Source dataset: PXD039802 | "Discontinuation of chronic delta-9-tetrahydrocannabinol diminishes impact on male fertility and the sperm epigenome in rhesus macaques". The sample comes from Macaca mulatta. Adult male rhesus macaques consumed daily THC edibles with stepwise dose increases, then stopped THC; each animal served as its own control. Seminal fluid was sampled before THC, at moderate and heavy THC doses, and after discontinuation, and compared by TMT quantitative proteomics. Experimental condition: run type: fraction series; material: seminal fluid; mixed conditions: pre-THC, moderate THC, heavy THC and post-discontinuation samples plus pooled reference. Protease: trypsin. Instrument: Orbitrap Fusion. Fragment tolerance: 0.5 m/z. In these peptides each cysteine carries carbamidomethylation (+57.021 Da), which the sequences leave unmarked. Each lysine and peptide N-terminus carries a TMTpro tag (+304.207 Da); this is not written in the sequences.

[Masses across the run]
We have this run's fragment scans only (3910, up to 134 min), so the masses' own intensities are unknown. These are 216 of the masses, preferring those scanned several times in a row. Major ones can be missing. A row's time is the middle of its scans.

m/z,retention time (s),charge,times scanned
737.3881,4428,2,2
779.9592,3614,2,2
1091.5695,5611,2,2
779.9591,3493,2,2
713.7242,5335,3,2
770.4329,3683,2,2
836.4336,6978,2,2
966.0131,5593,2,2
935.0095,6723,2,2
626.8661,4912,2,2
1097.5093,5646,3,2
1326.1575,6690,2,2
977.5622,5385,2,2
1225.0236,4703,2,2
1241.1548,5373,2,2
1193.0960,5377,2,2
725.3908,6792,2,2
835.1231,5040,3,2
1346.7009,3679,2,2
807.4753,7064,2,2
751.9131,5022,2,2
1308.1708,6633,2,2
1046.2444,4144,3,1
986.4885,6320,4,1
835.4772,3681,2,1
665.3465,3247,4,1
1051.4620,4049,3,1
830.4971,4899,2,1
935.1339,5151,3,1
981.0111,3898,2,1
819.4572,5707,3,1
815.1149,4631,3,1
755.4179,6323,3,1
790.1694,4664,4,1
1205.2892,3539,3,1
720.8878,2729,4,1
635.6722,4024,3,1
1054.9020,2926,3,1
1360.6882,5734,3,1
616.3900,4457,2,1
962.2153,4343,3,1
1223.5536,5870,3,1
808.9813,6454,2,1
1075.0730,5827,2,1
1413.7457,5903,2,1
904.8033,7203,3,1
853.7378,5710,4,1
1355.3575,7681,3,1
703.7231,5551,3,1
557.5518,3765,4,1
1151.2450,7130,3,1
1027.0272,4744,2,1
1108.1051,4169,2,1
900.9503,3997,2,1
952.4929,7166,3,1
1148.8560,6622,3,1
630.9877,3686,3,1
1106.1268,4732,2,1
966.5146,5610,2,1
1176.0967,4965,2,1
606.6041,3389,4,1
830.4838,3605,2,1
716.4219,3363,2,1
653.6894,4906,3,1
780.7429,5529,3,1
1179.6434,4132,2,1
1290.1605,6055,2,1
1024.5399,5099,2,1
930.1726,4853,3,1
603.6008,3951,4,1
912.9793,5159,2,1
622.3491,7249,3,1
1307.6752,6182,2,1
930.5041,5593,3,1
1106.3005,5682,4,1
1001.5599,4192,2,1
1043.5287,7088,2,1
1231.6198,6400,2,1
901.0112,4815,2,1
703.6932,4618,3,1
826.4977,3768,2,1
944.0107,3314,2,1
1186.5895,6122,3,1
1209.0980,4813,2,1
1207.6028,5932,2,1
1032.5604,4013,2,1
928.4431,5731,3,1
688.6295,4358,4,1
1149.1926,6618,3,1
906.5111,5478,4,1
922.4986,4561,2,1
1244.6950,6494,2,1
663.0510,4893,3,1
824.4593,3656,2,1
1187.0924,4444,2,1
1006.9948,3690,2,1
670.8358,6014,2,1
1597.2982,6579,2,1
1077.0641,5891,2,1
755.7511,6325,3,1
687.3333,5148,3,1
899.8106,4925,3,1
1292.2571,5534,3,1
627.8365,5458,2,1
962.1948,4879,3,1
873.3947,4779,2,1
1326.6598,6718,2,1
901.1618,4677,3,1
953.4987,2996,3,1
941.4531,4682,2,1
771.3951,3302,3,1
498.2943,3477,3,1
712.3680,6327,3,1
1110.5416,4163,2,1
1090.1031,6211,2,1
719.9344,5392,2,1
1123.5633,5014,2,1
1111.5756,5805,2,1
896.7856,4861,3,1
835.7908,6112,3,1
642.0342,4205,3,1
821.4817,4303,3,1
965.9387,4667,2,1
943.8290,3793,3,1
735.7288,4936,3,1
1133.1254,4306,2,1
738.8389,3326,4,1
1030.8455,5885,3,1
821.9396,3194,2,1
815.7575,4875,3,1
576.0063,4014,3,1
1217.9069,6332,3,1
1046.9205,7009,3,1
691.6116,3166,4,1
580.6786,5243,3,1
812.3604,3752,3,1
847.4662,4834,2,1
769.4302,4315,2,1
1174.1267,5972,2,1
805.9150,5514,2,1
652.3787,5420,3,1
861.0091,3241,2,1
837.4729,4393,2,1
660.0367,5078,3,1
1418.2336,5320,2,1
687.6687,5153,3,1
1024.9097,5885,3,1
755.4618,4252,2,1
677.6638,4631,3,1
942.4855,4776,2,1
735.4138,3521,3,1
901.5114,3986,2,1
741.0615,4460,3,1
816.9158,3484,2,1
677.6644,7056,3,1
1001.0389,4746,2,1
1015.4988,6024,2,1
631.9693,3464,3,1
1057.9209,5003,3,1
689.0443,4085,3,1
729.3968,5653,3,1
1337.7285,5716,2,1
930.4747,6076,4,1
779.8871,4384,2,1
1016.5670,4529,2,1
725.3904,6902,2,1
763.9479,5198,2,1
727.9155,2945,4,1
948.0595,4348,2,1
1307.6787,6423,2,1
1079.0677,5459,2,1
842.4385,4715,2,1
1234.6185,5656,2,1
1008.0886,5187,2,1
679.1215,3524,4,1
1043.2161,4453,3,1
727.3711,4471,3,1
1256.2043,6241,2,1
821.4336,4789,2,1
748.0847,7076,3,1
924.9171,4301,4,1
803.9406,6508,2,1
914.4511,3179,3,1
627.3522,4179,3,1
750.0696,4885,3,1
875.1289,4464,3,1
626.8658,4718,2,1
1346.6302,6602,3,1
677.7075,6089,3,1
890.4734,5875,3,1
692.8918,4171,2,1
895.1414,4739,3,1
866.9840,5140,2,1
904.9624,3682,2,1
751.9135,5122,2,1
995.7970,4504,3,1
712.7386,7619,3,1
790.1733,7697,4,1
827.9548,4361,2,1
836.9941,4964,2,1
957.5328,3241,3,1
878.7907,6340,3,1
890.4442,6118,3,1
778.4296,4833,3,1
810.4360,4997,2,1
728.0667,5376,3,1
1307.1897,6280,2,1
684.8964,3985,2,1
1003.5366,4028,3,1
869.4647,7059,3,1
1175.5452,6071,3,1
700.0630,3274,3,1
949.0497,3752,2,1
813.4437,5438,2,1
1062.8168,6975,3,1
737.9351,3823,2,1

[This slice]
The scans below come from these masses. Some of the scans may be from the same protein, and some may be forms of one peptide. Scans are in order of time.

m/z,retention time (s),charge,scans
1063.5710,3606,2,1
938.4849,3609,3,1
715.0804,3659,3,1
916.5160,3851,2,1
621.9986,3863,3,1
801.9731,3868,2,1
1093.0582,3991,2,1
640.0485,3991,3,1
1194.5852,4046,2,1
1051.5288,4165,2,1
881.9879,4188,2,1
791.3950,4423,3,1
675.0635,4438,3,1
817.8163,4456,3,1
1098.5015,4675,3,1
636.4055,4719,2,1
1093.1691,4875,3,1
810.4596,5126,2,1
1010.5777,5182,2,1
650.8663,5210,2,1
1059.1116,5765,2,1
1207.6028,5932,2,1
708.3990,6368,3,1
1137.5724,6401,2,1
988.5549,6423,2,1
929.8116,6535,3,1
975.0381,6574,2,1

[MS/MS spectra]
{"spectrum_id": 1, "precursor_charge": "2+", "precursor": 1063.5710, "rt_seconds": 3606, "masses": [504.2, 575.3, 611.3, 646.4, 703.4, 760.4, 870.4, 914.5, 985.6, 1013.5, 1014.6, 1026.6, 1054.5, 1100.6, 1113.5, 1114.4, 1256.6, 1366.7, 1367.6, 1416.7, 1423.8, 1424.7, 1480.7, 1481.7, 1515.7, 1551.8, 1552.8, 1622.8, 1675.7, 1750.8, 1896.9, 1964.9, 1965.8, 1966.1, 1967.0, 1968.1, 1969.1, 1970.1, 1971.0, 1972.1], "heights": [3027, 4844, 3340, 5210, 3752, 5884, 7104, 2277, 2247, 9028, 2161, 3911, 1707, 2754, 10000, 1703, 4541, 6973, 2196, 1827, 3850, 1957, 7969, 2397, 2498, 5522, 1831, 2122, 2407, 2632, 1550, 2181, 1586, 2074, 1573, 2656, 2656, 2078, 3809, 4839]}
Top candidate: AGAAAGGPGVSGVCVCK
Estimated probability: 0.99
Fragment ions: 611.3 y2; 870.4 y4; 1026.6 y6; 1113.5 y7; 1366.7 y10; 1423.8 y11; 1480.7 y12; 1551.8 y13; 1622.8 y14; 1750.8 y16; 504.2 b3; 575.3 b4; 646.4 b5; 703.4 b6; 760.4 b7; 914.5 b9; 1013.5 b10; 1100.6 b11; 1256.6 b13; 1416.7 b14; 1515.7 b15; 1675.7 b16; 985.6 a10; 1054.5 precursor-H2O++; 1014.6 b10 13C; 1114.4 y7 13C; 1367.6 y10 13C; 1424.7 y11 13C; 1481.7 y12 13C; 1552.8 y13 13C

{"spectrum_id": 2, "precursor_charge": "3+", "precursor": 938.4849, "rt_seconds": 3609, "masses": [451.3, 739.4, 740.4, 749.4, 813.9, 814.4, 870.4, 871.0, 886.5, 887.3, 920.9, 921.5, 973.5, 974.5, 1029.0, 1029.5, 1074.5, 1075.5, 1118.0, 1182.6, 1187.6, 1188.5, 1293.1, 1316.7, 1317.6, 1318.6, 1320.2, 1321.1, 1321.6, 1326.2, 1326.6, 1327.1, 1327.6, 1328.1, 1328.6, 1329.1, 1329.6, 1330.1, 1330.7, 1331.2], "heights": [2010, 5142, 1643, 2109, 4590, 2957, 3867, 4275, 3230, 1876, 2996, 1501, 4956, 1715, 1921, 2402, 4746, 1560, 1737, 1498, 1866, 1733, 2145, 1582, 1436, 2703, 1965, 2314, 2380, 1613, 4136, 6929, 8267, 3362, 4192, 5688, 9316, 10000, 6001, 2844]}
Top candidate: NNCEKNEELTSFCQK
Estimated probability: 0.99
Fragment ions: 451.3 y1; 739.4 y3; 886.5 y4; 973.5 y5; 1074.5 y6; 1187.6 y7; 1316.7 y8; 749.4 b7++; 813.9 b8++; 870.4 b9++; 920.9 b10++; 1118.0 b13++; 1182.6 b14++; 1029.0 b12-H2O++; 740.4 y3 13C; 887.3 y4 13C; 974.5 y5 13C; 1075.5 y6 13C; 1188.5 y7 13C; 1317.6 y8 13C

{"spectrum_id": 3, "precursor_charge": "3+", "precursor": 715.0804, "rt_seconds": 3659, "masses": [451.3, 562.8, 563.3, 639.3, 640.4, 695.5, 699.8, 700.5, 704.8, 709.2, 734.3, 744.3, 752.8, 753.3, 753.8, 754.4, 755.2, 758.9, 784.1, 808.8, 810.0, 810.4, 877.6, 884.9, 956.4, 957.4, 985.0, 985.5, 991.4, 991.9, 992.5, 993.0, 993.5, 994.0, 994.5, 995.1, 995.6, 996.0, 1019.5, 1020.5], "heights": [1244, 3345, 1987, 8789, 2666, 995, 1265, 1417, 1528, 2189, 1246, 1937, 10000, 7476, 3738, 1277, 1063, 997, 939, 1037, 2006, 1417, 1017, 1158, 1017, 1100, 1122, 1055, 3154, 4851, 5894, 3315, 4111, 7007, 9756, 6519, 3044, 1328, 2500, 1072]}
Top candidate: ATTVGAVDRLTDTSK
Estimated probability: 0.90
Fragment ions: 451.3 y1; 639.3 y3; 562.8 y7++; 884.9 y14++; 734.3 b5; 1019.5 b8; 695.5 b11++; 752.8 b12++; 709.2 precursor-H2O+++; 640.4 y3 13C; 1020.5 b8 13C

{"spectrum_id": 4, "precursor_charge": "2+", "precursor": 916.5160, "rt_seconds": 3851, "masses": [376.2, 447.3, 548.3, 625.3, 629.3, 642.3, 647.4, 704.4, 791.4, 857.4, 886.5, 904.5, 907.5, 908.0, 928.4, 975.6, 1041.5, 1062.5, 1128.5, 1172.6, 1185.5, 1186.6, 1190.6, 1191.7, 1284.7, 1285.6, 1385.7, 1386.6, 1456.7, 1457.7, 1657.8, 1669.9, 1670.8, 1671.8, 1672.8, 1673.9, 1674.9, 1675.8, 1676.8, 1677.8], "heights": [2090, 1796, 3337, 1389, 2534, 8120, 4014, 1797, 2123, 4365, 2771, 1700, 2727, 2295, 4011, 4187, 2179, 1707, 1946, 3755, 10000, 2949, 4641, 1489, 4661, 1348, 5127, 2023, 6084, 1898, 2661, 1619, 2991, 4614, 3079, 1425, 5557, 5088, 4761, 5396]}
Top candidate: AATVGSLASQPLQER
Estimated probability: 0.99
Fragment ions: 642.3 y5; 857.4 y7; 928.4 y8; 1041.5 y9; 1128.5 y10; 1185.5 y11; 1284.7 y12; 1385.7 y13; 1456.7 y14; 376.2 b1; 447.3 b2; 548.3 b3; 647.4 b4; 704.4 b5; 791.4 b6; 904.5 b7; 975.6 b8; 1062.5 b9; 1190.6 b10; 1657.8 b14; 625.3 y5-NH3; 629.3 b4-H2O; 886.5 b7-H2O; 1172.6 b10-H2O; 907.5 precursor-H2O++; 1186.6 y11 13C; 1191.7 b10 13C; 1285.6 y12 13C; 1386.6 y13 13C; 1457.7 y14 13C

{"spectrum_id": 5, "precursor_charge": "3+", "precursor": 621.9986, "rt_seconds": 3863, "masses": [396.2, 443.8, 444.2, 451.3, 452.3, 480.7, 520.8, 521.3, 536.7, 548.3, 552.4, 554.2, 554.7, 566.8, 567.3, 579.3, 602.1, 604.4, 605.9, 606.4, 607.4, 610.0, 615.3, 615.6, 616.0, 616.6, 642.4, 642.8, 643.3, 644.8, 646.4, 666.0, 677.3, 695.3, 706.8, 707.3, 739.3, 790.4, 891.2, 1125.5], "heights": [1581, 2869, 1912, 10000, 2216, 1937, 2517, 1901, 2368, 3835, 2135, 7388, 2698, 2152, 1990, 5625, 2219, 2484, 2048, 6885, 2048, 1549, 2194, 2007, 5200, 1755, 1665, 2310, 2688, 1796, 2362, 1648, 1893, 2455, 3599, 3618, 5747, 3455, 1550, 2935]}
Relative to scan 2, the neutral mass is about 949.46 Da lighter. The peaks in common include scan 2's y1 and y3. Moved by the same mass, divided by the ion's charge: scan 2's b13++ to 643.3 (b8++ here).
Top candidate: NEELTSFCQK
Estimated probability: 0.99
Fragment ions: 451.3 y1; 579.3 y2; 739.3 y3; 443.8 y4++; 548.3 b2; 677.3 b3; 790.4 b4; 1125.5 b7; 643.3 b8++; 707.3 b9++; 480.7 b6-H2O++; 554.2 b7-H2O++; 616.0 precursor-H2O+++; 452.3 y1 13C

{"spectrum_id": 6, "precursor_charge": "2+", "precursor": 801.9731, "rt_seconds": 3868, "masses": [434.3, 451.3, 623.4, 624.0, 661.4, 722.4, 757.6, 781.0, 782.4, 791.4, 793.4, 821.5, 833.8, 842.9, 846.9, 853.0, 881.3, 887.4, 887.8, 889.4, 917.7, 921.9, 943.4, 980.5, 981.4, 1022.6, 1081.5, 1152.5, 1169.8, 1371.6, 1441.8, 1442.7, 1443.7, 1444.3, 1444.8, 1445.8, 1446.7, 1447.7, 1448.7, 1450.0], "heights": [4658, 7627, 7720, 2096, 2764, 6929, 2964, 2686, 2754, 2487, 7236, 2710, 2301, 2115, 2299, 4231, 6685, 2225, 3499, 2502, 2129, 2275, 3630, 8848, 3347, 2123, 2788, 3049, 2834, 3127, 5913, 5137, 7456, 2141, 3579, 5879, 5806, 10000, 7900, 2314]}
Top candidate: EFSNVVTAK
Estimated probability: 0.99
Fragment ions: 451.3 y1; 623.4 y3; 722.4 y4; 821.5 y5; 1022.6 y7; 1169.8 y8; 434.3 b1; 782.4 b4; 881.3 b5; 980.5 b6; 1081.5 b7; 1152.5 b8; 981.4 b6 13C

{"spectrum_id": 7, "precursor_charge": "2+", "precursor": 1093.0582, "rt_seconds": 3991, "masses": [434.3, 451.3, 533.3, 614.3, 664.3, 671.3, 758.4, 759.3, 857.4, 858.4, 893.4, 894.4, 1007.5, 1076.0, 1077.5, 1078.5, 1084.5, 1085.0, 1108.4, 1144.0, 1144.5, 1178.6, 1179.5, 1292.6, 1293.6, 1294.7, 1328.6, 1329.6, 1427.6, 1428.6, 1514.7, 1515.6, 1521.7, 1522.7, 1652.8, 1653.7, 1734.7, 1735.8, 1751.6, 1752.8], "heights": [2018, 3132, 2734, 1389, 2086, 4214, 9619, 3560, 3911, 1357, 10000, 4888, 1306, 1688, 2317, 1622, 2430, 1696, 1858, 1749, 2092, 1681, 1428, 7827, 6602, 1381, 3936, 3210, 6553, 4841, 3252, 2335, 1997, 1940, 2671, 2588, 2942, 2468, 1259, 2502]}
Top candidate: EVMNDNTGYVSGYK
Estimated probability: 0.99
Fragment ions: 451.3 y1; 614.3 y2; 671.3 y3; 758.4 y4; 857.4 y5; 1077.5 y7; 1178.6 y8; 1292.6 y9; 1521.7 y11; 1652.8 y12; 533.3 b2; 664.3 b3; 893.4 b5; 1007.5 b6; 1108.4 b7; 1328.6 b9; 1427.6 b10; 1514.7 b11; 1734.7 b13; 434.3 b1 or y1-NH3; 759.3 y4 13C; 858.4 y5 13C; 894.4 b5 13C; 1078.5 y7 13C; 1179.5 y8 13C; 1293.6 y9 13C; 1329.6 b9 13C; 1428.6 b10 13C; 1515.6 b11 13C; 1522.7 y11 13C; 1653.7 y12 13C; 1735.8 b13 13C

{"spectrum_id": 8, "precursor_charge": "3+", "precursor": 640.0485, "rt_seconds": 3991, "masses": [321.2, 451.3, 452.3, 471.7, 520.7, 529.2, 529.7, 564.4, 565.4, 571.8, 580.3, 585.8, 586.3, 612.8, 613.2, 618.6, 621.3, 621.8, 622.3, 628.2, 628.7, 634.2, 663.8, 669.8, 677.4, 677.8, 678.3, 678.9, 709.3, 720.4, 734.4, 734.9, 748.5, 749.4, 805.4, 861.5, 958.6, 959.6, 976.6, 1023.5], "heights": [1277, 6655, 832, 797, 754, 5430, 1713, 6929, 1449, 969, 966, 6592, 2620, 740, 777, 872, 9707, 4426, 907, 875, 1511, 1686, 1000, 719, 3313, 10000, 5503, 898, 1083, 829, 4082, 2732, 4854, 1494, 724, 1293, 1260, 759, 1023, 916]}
Top candidate: ISEGNHDIALIK
Estimated probability: 0.99
Fragment ions: 451.3 y1; 564.4 y2; 677.4 y3; 748.5 y4; 861.5 y5; 976.6 y6; 805.4 b5; 471.7 b6++; 529.2 b7++; 585.8 b8++; 621.3 b9++; 677.8 b10++; 734.4 b11++; 958.6 y6-H2O; 452.3 y1 13C; 565.4 y2 13C; 749.4 y4 13C

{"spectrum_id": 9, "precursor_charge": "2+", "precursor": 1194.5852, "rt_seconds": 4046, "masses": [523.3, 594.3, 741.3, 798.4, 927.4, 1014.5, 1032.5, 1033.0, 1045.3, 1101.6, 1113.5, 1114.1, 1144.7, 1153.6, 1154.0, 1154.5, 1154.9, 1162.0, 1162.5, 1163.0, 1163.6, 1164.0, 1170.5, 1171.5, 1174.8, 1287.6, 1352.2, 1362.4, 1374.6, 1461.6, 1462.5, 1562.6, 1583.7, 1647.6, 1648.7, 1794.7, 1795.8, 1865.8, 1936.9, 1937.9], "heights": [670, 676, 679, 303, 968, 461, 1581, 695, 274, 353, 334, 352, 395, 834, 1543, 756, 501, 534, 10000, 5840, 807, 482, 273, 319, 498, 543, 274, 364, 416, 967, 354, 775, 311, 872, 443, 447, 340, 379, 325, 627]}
Top candidate: FAAFGESSSSGTEM[+15.9949]NNK
Estimated probability: 0.99
Fragment ions: 1113.5 y7; 1287.6 y9; 1374.6 y10; 1461.6 y11; 1647.6 y13; 1794.7 y14; 1865.8 y15; 1936.9 y16; 523.3 b2; 594.3 b3; 741.3 b4; 798.4 b5; 927.4 b6; 1014.5 b7; 1101.6 b8; 1562.6 b13; 1937.9 b16; 1170.5 b9-H2O; 1171.5 b9-NH3; 1462.5 y11 13C; 1648.7 y13 13C

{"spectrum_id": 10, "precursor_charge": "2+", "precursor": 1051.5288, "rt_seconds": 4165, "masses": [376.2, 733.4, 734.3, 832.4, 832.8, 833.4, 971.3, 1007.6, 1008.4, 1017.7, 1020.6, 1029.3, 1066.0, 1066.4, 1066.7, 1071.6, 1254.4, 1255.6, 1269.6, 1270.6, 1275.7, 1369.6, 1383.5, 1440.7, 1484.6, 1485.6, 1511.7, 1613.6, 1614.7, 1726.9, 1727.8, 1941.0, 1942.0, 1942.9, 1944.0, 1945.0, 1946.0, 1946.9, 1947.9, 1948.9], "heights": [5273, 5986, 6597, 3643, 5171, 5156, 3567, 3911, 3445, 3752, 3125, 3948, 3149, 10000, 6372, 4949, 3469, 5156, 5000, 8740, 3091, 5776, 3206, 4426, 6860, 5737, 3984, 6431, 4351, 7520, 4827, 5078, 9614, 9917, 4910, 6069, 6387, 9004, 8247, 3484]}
Top candidate: AIETQ[+0.9840]CYVVAAAQCGR
Estimated probability: 0.85
Alternatives: another sequence or form, probability 0.15
Fragment ions: 733.4 y7; 832.4 y8; 1254.4 y11; 1383.5 y12; 1484.6 y13; 1613.6 y14; 1726.9 y15; 376.2 b1; 1270.6 b8; 1369.6 b9; 1440.7 b10; 1511.7 b11; 1485.6 y13 13C; 1614.7 y14 13C; 1727.8 y15 13C

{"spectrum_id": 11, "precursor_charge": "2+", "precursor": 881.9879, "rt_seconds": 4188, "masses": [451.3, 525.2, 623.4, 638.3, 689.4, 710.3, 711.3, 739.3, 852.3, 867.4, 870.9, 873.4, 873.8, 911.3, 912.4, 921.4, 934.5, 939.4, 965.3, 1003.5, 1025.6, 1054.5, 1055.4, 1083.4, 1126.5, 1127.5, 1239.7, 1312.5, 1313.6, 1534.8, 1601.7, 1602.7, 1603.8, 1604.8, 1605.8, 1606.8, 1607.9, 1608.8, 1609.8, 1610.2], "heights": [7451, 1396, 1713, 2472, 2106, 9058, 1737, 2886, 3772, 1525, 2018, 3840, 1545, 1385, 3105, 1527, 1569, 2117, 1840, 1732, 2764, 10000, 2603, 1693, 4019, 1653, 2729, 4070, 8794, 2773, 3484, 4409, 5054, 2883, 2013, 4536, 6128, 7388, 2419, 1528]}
Top candidate: not identified

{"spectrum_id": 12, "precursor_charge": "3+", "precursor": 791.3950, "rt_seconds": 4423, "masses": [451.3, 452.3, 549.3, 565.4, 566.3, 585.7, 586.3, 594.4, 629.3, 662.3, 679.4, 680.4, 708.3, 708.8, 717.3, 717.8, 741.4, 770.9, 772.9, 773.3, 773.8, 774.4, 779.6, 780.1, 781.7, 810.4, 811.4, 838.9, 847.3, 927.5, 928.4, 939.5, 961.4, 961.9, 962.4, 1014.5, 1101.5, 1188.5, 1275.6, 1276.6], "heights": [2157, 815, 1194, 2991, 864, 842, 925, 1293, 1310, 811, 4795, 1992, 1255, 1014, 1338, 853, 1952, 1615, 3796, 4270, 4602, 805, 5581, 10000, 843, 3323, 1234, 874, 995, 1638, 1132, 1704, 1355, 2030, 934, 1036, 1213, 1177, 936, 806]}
Against scan 9, the neutral mass is about 15.99 Da lighter. Shared peaks include that scan's b3, b4, b6, b7 and b8.
Top candidate: FAAFGESSSSGTEMNNK
Estimated probability: 0.99
Fragment ions: 451.3 y1; 565.4 y2; 679.4 y3; 810.4 y4; 939.5 y5; 549.3 y7++; 594.4 b3; 741.4 b4; 927.5 b6; 1014.5 b7; 1101.5 b8; 1188.5 b9; 1275.6 b10; 717.3 b12++; 781.7 b13++; 847.3 b14++; 961.9 b16++; 629.3 b10-H2O++; 708.3 b12-H2O++; 773.3 b13-H2O++; 566.3 y2 13C; 680.4 y3 13C; 811.4 y4 13C; 928.4 b6 13C; 1276.6 b10 13C

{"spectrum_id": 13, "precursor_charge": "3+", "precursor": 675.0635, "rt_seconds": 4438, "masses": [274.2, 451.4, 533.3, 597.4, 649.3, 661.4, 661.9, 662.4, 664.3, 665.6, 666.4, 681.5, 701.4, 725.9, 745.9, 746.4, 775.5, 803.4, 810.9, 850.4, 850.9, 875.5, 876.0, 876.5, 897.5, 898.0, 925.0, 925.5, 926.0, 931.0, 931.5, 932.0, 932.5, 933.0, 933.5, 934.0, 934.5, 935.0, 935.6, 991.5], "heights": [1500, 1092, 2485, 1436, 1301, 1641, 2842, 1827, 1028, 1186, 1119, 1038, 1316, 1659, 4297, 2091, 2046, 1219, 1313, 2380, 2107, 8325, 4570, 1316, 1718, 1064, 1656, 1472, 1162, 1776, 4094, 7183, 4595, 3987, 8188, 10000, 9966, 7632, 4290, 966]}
Top candidate: LDEVKEQVAEVR
Estimated probability: 0.99
Fragment ions: 274.2 y2; 701.4 y6; 681.5 y9++; 745.9 y10++; 803.4 y11++; 533.3 b2; 662.4 b3; 597.4 b5++; 661.9 b6++; 725.9 b7++; 775.5 b8++; 810.9 b9++; 875.5 b10++; 925.0 b11++

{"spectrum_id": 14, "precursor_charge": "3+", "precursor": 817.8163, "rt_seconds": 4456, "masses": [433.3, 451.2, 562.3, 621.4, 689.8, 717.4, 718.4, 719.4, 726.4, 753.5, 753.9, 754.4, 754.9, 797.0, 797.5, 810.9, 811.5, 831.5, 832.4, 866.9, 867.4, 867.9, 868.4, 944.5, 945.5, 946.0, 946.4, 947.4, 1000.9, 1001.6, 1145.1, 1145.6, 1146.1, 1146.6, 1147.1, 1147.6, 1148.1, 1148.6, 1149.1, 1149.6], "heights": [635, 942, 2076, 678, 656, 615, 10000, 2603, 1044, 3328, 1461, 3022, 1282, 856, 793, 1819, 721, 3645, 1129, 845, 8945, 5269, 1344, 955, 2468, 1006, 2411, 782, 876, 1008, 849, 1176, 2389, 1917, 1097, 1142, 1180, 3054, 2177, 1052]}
Top candidate: QEPGDN[+0.9840]KEILPGLK
Estimated probability: 0.95
Fragment ions: 451.2 y1; 621.4 y3; 718.4 y4; 753.5 y8++; 945.5 y12++; 562.3 b2; 689.8 b7++; 867.4 b10++; 810.9 b9++ or y9++; 831.5 y5 or b5; 944.5 y6 or b12++; 1000.9 b13++ or y13-H2O++; 719.4 y4 13C

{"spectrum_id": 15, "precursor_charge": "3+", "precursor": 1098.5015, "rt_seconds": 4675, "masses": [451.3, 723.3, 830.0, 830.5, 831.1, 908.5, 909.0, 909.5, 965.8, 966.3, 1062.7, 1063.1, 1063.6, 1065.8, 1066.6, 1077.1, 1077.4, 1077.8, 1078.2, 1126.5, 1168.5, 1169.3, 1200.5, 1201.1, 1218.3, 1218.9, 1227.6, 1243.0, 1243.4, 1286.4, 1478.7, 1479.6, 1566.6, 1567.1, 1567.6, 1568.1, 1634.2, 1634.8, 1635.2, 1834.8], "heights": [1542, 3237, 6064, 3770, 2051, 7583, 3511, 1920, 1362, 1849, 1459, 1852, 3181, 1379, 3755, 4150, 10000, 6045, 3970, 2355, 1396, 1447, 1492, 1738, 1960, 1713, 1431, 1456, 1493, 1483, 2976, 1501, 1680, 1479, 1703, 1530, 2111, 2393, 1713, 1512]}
Top candidate: GDVFPSYTCTCLEGYAGSHCEM[+15.9949]K
Estimated probability: 0.60
Alternatives: another sequence or form, probability 0.40
Fragment ions: 451.3 y1; 1168.5 y7; 1286.4 y19++; 723.3 b4; 1834.8 b13; 1063.6 b16++; 909.0 b13-H2O++; 1126.5 b18-H2O++

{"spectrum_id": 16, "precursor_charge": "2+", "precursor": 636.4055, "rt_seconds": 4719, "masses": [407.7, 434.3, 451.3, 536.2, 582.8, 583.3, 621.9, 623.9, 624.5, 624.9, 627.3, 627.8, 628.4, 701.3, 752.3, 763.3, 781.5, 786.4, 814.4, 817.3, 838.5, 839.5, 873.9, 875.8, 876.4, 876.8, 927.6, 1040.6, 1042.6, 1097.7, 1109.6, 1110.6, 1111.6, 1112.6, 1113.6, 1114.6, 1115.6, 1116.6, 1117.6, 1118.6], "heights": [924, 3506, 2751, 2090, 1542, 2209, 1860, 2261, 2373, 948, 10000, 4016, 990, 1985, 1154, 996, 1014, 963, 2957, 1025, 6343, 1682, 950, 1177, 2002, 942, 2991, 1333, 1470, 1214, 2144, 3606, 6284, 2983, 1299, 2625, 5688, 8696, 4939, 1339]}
Top candidate: EGPILILGR
Estimated probability: 0.99
Fragment ions: 781.5 y7; 838.5 y8; 434.3 b1; 701.3 b4; 814.4 b5; 927.6 b6; 1040.6 b7; 1097.7 b8; 786.4 a5; 627.3 precursor-H2O++; 839.5 y8 13C

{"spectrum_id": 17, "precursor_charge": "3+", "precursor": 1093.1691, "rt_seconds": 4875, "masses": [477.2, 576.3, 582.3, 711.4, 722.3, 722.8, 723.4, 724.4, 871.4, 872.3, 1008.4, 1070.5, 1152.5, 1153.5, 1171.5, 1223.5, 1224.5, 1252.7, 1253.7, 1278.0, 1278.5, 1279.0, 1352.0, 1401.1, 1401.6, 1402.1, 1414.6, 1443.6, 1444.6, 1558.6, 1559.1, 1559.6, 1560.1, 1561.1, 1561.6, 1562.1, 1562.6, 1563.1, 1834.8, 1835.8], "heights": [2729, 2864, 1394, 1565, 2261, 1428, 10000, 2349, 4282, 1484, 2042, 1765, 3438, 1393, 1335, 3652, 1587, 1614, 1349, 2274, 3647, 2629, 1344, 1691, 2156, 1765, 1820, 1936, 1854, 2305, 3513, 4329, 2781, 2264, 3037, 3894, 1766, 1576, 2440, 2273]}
Top candidate: GDVFPSYTCTCLEGYAGSHCEMK
Estimated probability: 0.99
Fragment ions: 582.3 y2; 711.4 y3; 871.4 y4; 1008.4 y5; 1152.5 y7; 1223.5 y8; 1443.6 y10; 722.3 y10++; 1278.5 y19++; 1352.0 y20++; 1401.6 y21++; 477.2 b2; 576.3 b3; 723.4 b4; 1070.5 b7; 1171.5 b8; 1834.8 b13; 1414.6 b22++ or b10-H2O; 724.4 b4 13C; 872.3 y4 13C; 1224.5 y8 13C; 1444.6 y10 13C; 1835.8 b13 13C

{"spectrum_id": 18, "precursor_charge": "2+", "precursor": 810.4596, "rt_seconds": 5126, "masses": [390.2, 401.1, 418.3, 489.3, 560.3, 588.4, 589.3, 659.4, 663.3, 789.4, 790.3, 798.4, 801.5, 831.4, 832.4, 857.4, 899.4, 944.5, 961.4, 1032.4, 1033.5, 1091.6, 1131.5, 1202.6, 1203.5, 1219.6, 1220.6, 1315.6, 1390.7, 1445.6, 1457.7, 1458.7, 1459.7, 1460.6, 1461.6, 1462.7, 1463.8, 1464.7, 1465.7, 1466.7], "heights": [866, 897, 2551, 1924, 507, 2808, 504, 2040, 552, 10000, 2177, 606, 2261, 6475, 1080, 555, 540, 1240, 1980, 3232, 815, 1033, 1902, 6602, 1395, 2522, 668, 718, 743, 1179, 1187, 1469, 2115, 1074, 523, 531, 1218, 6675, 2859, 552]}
Top candidate: IAVAGDLFQPER
Estimated probability: 0.99
Fragment ions: 401.1 y3; 789.4 y6; 961.4 y8; 1032.4 y9; 1131.5 y10; 1202.6 y11; 418.3 b1; 489.3 b2; 588.4 b3; 659.4 b4; 831.4 b6; 944.5 b7; 1091.6 b8; 1219.6 b9; 1445.6 b11; 390.2 a1; 560.3 a3; 801.5 precursor-H2O++; 589.3 b3 13C; 790.3 y6 13C; 832.4 b6 13C; 1033.5 y9 13C; 1203.5 y11 13C; 1220.6 b9 13C

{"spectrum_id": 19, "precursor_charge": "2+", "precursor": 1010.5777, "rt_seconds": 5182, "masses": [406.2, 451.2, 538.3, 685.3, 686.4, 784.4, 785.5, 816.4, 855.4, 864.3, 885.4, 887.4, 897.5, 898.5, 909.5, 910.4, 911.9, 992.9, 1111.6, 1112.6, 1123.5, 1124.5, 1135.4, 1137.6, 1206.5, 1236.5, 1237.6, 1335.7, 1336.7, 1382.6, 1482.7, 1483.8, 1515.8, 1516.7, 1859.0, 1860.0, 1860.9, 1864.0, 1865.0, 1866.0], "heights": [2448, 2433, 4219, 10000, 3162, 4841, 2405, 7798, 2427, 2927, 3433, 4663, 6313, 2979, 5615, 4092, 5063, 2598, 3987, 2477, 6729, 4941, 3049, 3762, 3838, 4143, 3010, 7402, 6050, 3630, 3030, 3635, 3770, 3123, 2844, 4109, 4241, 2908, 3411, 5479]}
Top candidate: TVTSTDVDIVFSK
Estimated probability: 0.99
Fragment ions: 451.2 y1; 538.3 y2; 685.3 y3; 784.4 y4; 897.5 y5; 1111.6 y7; 1515.8 y11; 406.2 b1; 909.5 b6; 1123.5 b8; 1236.5 b9; 1335.7 b10; 1482.7 b11; 686.4 y3 13C; 785.5 y4 13C; 898.5 y5 13C; 910.4 b6 13C; 1112.6 y7 13C; 1124.5 b8 13C; 1237.6 b9 13C; 1336.7 b10 13C; 1516.7 y11 13C

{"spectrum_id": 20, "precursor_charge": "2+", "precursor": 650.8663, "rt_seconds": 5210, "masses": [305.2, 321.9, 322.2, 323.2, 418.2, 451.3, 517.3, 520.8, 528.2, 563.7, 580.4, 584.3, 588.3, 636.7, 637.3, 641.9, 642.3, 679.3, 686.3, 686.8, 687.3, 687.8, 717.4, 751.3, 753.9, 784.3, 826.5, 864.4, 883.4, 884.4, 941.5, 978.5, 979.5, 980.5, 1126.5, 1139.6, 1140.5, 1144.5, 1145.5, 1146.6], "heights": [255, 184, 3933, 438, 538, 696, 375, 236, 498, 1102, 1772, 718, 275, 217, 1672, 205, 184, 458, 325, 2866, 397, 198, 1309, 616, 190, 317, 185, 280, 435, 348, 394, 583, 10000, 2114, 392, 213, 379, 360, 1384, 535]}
Top candidate: LVAEFDFR
Estimated probability: 0.99
Fragment ions: 322.2 y2; 584.3 y4; 784.3 y6; 883.4 y7; 418.2 b1; 517.3 b2; 588.3 b3; 717.4 b4; 864.4 b5; 979.5 b6; 1126.5 b7; 305.2 y2-NH3; 641.9 precursor-H2O++; 980.5 b6 13C

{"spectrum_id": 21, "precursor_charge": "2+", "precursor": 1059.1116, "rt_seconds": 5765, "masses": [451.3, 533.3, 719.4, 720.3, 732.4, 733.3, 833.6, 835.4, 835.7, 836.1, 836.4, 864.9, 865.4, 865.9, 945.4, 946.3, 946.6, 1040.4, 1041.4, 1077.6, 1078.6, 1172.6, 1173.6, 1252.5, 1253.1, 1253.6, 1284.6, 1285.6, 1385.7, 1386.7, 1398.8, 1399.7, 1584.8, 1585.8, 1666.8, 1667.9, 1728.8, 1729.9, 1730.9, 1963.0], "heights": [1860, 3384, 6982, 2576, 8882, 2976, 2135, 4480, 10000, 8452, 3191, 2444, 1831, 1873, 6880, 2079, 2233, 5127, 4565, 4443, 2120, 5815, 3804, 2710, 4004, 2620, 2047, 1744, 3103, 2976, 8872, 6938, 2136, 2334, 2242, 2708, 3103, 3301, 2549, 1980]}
Top candidate: VEWPEPELTPAIK
Estimated probability: 0.99
Fragment ions: 451.3 y1; 732.4 y4; 833.6 y5; 946.6 y6; 1172.6 y8; 1398.8 y10; 1584.8 y11; 533.3 b2; 719.4 b3; 945.4 b5; 1284.6 b8; 1385.7 b9; 1666.8 b12; 720.3 b3 13C; 733.3 y4 13C; 946.3 b5 13C; 1173.6 y8 13C; 1285.6 b8 13C; 1386.7 b9 13C; 1399.7 y10 13C; 1585.8 y11 13C; 1667.9 b12 13C

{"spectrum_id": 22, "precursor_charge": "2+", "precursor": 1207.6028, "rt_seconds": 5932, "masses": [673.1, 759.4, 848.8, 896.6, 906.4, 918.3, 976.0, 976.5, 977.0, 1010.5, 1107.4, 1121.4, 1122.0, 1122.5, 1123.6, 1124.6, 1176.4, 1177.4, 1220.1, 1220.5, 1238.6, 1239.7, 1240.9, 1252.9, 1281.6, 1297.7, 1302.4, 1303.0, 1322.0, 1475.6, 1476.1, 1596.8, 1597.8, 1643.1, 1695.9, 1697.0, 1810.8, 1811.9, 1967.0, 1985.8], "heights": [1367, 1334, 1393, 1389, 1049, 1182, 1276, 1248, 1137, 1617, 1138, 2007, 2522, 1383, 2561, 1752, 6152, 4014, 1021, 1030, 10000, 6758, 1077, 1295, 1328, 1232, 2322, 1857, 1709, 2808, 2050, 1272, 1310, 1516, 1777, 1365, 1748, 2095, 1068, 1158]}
Top candidate: VELLHNIDPNFVDSSPCPG
Estimated probability: 0.99
Fragment ions: 1176.4 y11; 759.4 b4; 896.6 b5; 1010.5 b6; 1123.6 b7; 1238.6 b8; 1596.8 b11; 1695.9 b12; 1810.8 b13; 1220.5 b8-H2O; 1967.0 b15-H2O; 1124.6 b7 13C; 1177.4 y11 13C; 1239.7 b8 13C; 1597.8 b11 13C; 1697.0 b12 13C; 1811.9 b13 13C

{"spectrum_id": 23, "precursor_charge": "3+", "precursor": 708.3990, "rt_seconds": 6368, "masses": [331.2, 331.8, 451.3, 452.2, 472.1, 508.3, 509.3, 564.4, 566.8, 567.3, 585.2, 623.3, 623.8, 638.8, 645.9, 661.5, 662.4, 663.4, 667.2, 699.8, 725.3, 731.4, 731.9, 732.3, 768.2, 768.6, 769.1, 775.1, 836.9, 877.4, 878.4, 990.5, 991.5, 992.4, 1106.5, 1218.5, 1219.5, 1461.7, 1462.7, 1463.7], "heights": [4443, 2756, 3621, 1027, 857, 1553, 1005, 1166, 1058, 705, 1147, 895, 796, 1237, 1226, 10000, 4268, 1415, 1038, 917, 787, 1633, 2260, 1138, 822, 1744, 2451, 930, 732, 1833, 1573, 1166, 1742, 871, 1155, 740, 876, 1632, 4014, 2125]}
Top candidate: M[+15.9949]PLENLEEEGLPK
Estimated probability: 0.25
Alternatives: M[+15.9949]PLENLEEEGPLK, probability 0.15; another sequence or form, probability 0.60
The order of two neighbouring residues is in doubt.
Fragment ions (top candidate): 451.3 y1; 661.5 y3; 331.2 y3++; 1218.5 y8; 667.2 y9++; 1461.7 y10; 731.4 y10++; 638.8 b8++; 1462.7 b10; 877.4 a5; 1463.7 b10 13C

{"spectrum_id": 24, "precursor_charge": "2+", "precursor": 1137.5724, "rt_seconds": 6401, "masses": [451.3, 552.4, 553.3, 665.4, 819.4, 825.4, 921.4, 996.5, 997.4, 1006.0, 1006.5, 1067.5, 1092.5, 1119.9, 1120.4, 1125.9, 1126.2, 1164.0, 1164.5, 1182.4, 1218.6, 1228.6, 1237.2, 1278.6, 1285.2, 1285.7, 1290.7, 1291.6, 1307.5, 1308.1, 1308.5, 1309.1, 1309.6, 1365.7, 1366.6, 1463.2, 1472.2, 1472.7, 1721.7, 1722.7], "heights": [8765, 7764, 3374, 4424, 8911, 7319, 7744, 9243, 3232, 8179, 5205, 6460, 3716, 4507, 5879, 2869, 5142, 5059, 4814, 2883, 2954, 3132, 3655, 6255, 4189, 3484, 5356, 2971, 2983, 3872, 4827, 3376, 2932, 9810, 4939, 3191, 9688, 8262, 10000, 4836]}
Top candidate: TFPEEAIADLSVNMYNR
Estimated probability: 0.70
Alternatives: another sequence or form, probability 0.30
Fragment ions: 996.5 y8; 1182.4 y10; 1366.6 y12; 1721.7 y15; 1092.5 b7; 1278.6 b9; 997.4 y8 13C; 1722.7 y15 13C

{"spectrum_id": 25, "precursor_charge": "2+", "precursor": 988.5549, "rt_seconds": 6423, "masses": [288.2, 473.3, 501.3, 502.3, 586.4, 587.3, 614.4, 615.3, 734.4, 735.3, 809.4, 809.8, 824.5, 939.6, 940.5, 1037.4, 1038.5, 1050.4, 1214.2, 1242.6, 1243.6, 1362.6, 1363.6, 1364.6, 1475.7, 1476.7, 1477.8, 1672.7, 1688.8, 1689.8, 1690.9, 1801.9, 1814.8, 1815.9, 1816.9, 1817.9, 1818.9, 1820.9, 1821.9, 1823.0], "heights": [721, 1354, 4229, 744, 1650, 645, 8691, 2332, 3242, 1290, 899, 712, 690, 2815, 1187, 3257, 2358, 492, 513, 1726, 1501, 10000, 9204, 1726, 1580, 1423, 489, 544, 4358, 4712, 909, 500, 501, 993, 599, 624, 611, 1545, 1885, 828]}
Top candidate: PVIPIDSTDFALDIR
Estimated probability: 0.99
Fragment ions: 288.2 y2; 734.4 y6; 1037.4 y9; 1362.6 y12; 1475.7 y13; 501.3 b2; 614.4 b3; 824.5 b5; 939.6 b6; 1242.6 b9; 1688.8 b13; 1801.9 b14; 473.3 a2; 586.4 a3; 502.3 b2 13C; 615.3 b3 13C; 735.3 y6 13C; 940.5 b6 13C; 1038.5 y9 13C; 1243.6 b9 13C; 1363.6 y12 13C; 1476.7 y13 13C; 1689.8 b13 13C

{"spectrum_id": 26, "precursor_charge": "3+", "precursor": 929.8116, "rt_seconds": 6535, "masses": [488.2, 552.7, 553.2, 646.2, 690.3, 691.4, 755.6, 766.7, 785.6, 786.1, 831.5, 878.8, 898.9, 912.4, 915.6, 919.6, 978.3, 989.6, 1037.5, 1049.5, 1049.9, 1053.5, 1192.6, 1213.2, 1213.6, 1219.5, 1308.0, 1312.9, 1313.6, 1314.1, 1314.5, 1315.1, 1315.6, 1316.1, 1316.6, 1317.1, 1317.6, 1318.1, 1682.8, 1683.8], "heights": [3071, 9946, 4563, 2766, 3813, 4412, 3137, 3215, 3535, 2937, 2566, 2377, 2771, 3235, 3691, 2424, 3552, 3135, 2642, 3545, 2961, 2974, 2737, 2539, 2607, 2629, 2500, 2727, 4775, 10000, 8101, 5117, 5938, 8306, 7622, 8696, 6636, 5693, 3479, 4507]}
Top candidate: unknown

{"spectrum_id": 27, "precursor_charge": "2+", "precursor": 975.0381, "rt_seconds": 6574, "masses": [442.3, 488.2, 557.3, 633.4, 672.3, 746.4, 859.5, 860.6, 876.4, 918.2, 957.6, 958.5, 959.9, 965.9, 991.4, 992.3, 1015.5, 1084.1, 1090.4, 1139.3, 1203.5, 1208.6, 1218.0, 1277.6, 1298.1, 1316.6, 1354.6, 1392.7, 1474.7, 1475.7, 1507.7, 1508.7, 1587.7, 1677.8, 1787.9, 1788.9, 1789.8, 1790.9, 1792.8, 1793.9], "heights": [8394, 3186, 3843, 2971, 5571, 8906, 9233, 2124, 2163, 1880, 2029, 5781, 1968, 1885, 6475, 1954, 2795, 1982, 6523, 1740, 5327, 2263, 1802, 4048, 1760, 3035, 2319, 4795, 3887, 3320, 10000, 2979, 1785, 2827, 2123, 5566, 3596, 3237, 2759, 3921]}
Top candidate: GISALIVGFDDDGIPR
Estimated probability: 0.99
Fragment ions: 442.3 y4; 557.3 y5; 672.3 y6; 991.4 y9; 1090.4 y10; 1203.5 y11; 1316.6 y12; 1474.7 y14; 1587.7 y15; 633.4 b4; 746.4 b5; 859.5 b6; 958.5 b7; 1015.5 b8; 1277.6 b10; 1392.7 b11; 1507.7 b12; 1677.8 b14; 965.9 precursor-H2O++; 860.6 b6 13C; 992.3 y9 13C; 1475.7 y14 13C; 1508.7 b12 13C

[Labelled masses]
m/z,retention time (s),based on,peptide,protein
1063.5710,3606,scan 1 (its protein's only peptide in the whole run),AGAAAGGPGVSGVCVCK,IGFBP7 (rests on one peptide)
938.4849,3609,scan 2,NNCEKNEELTSFCQK,Beta-defensin (F6QUH0)
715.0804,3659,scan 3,ATTVGAVDRLTDTSK,TPPP2
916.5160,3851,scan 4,AATVGSLASQPLQER,APOE
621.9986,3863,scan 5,NEELTSFCQK,Beta-defensin (F6QUH0)
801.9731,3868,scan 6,EFSNVVTAK,SERPINI1
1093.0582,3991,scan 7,EVMNDNTGYVSGYK,TPPP2
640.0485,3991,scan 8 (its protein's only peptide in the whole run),ISEGNHDIALIK,KLKB1 (rests on one peptide)
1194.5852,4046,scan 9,FAAFGESSSSGTEM[+15.9949]NNK,TPPP2
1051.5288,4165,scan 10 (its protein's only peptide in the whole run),AIETQ[+0.9840]CYVVAAAQCGR,NIT1 (rests on one peptide)
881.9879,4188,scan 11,unassigned,-
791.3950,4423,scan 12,FAAFGESSSSGTEMNNK,TPPP2
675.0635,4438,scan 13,LDEVKEQVAEVR,APOE
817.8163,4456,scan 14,QEPGDN[+0.9840]KEILPGLK,GPX5
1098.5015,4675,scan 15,GDVFPSYTCTCLEGYAGSHCEM[+15.9949]K (uncertain),"MFGE8, if the peptide is right"
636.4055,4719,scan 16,EGPILILGR,PAM
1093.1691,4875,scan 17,GDVFPSYTCTCLEGYAGSHCEMK,MFGE8
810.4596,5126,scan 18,IAVAGDLFQPER,GAS6
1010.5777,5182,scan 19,TVTSTDVDIVFSK,TPPP2
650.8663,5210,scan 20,LVAEFDFR,GAS6
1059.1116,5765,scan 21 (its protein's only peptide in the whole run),VEWPEPELTPAIK,CLDN23 (rests on one peptide)
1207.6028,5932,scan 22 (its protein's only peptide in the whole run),VELLHNIDPNFVDSSPCPG,ARSB (rests on one peptide)
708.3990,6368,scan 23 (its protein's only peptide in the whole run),M[+15.9949]PLENLEEEGLPK (only a guess),"PSMD6, if the peptide is right (rests on one peptide)"
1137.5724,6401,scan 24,TFPEEAIADLSVNMYNR (uncertain),"SERPINI1, if the peptide is right"
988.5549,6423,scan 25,PVIPIDSTDFALDIR,PAM
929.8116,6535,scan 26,unassigned,-
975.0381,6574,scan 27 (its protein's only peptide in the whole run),GISALIVGFDDDGIPR,Proteasome subunit alpha type (G7NKI2) (rests on one peptide)

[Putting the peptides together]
- Scans 2 and 5: 2 peptides of Beta-defensin (LOC106999672, F6QUH0). These scans cover residues 35-49 of its 65 residues.
- Scans 3, 7, 9, 12 and 19: 4 peptides of Tubulin polymerization promoting protein family member 2 (TPPP2, F7GL65). These scans cover residues 12-28, 44-56, 111-125 and 147-160 of its 170 residues.
- Scans 4 and 13: 2 peptides of Apolipoprotein E (APOE, Q28502). These scans cover residues 191-205 and 225-236 of its 295 residues.
- Scans 16 and 25: 2 peptides of Peptidyl-glycine alpha-amidating monooxygenase isoform a preproprotein (PAM, I0FS58). These scans cover residues 49-63 and 612-620 of its 976 residues.
- Scans 18 and 20: 2 peptides of Growth arrest-specific protein 6 (GAS6, A0A5F8AP62). These scans cover residues 325-332 and 409-420 of its 684 residues.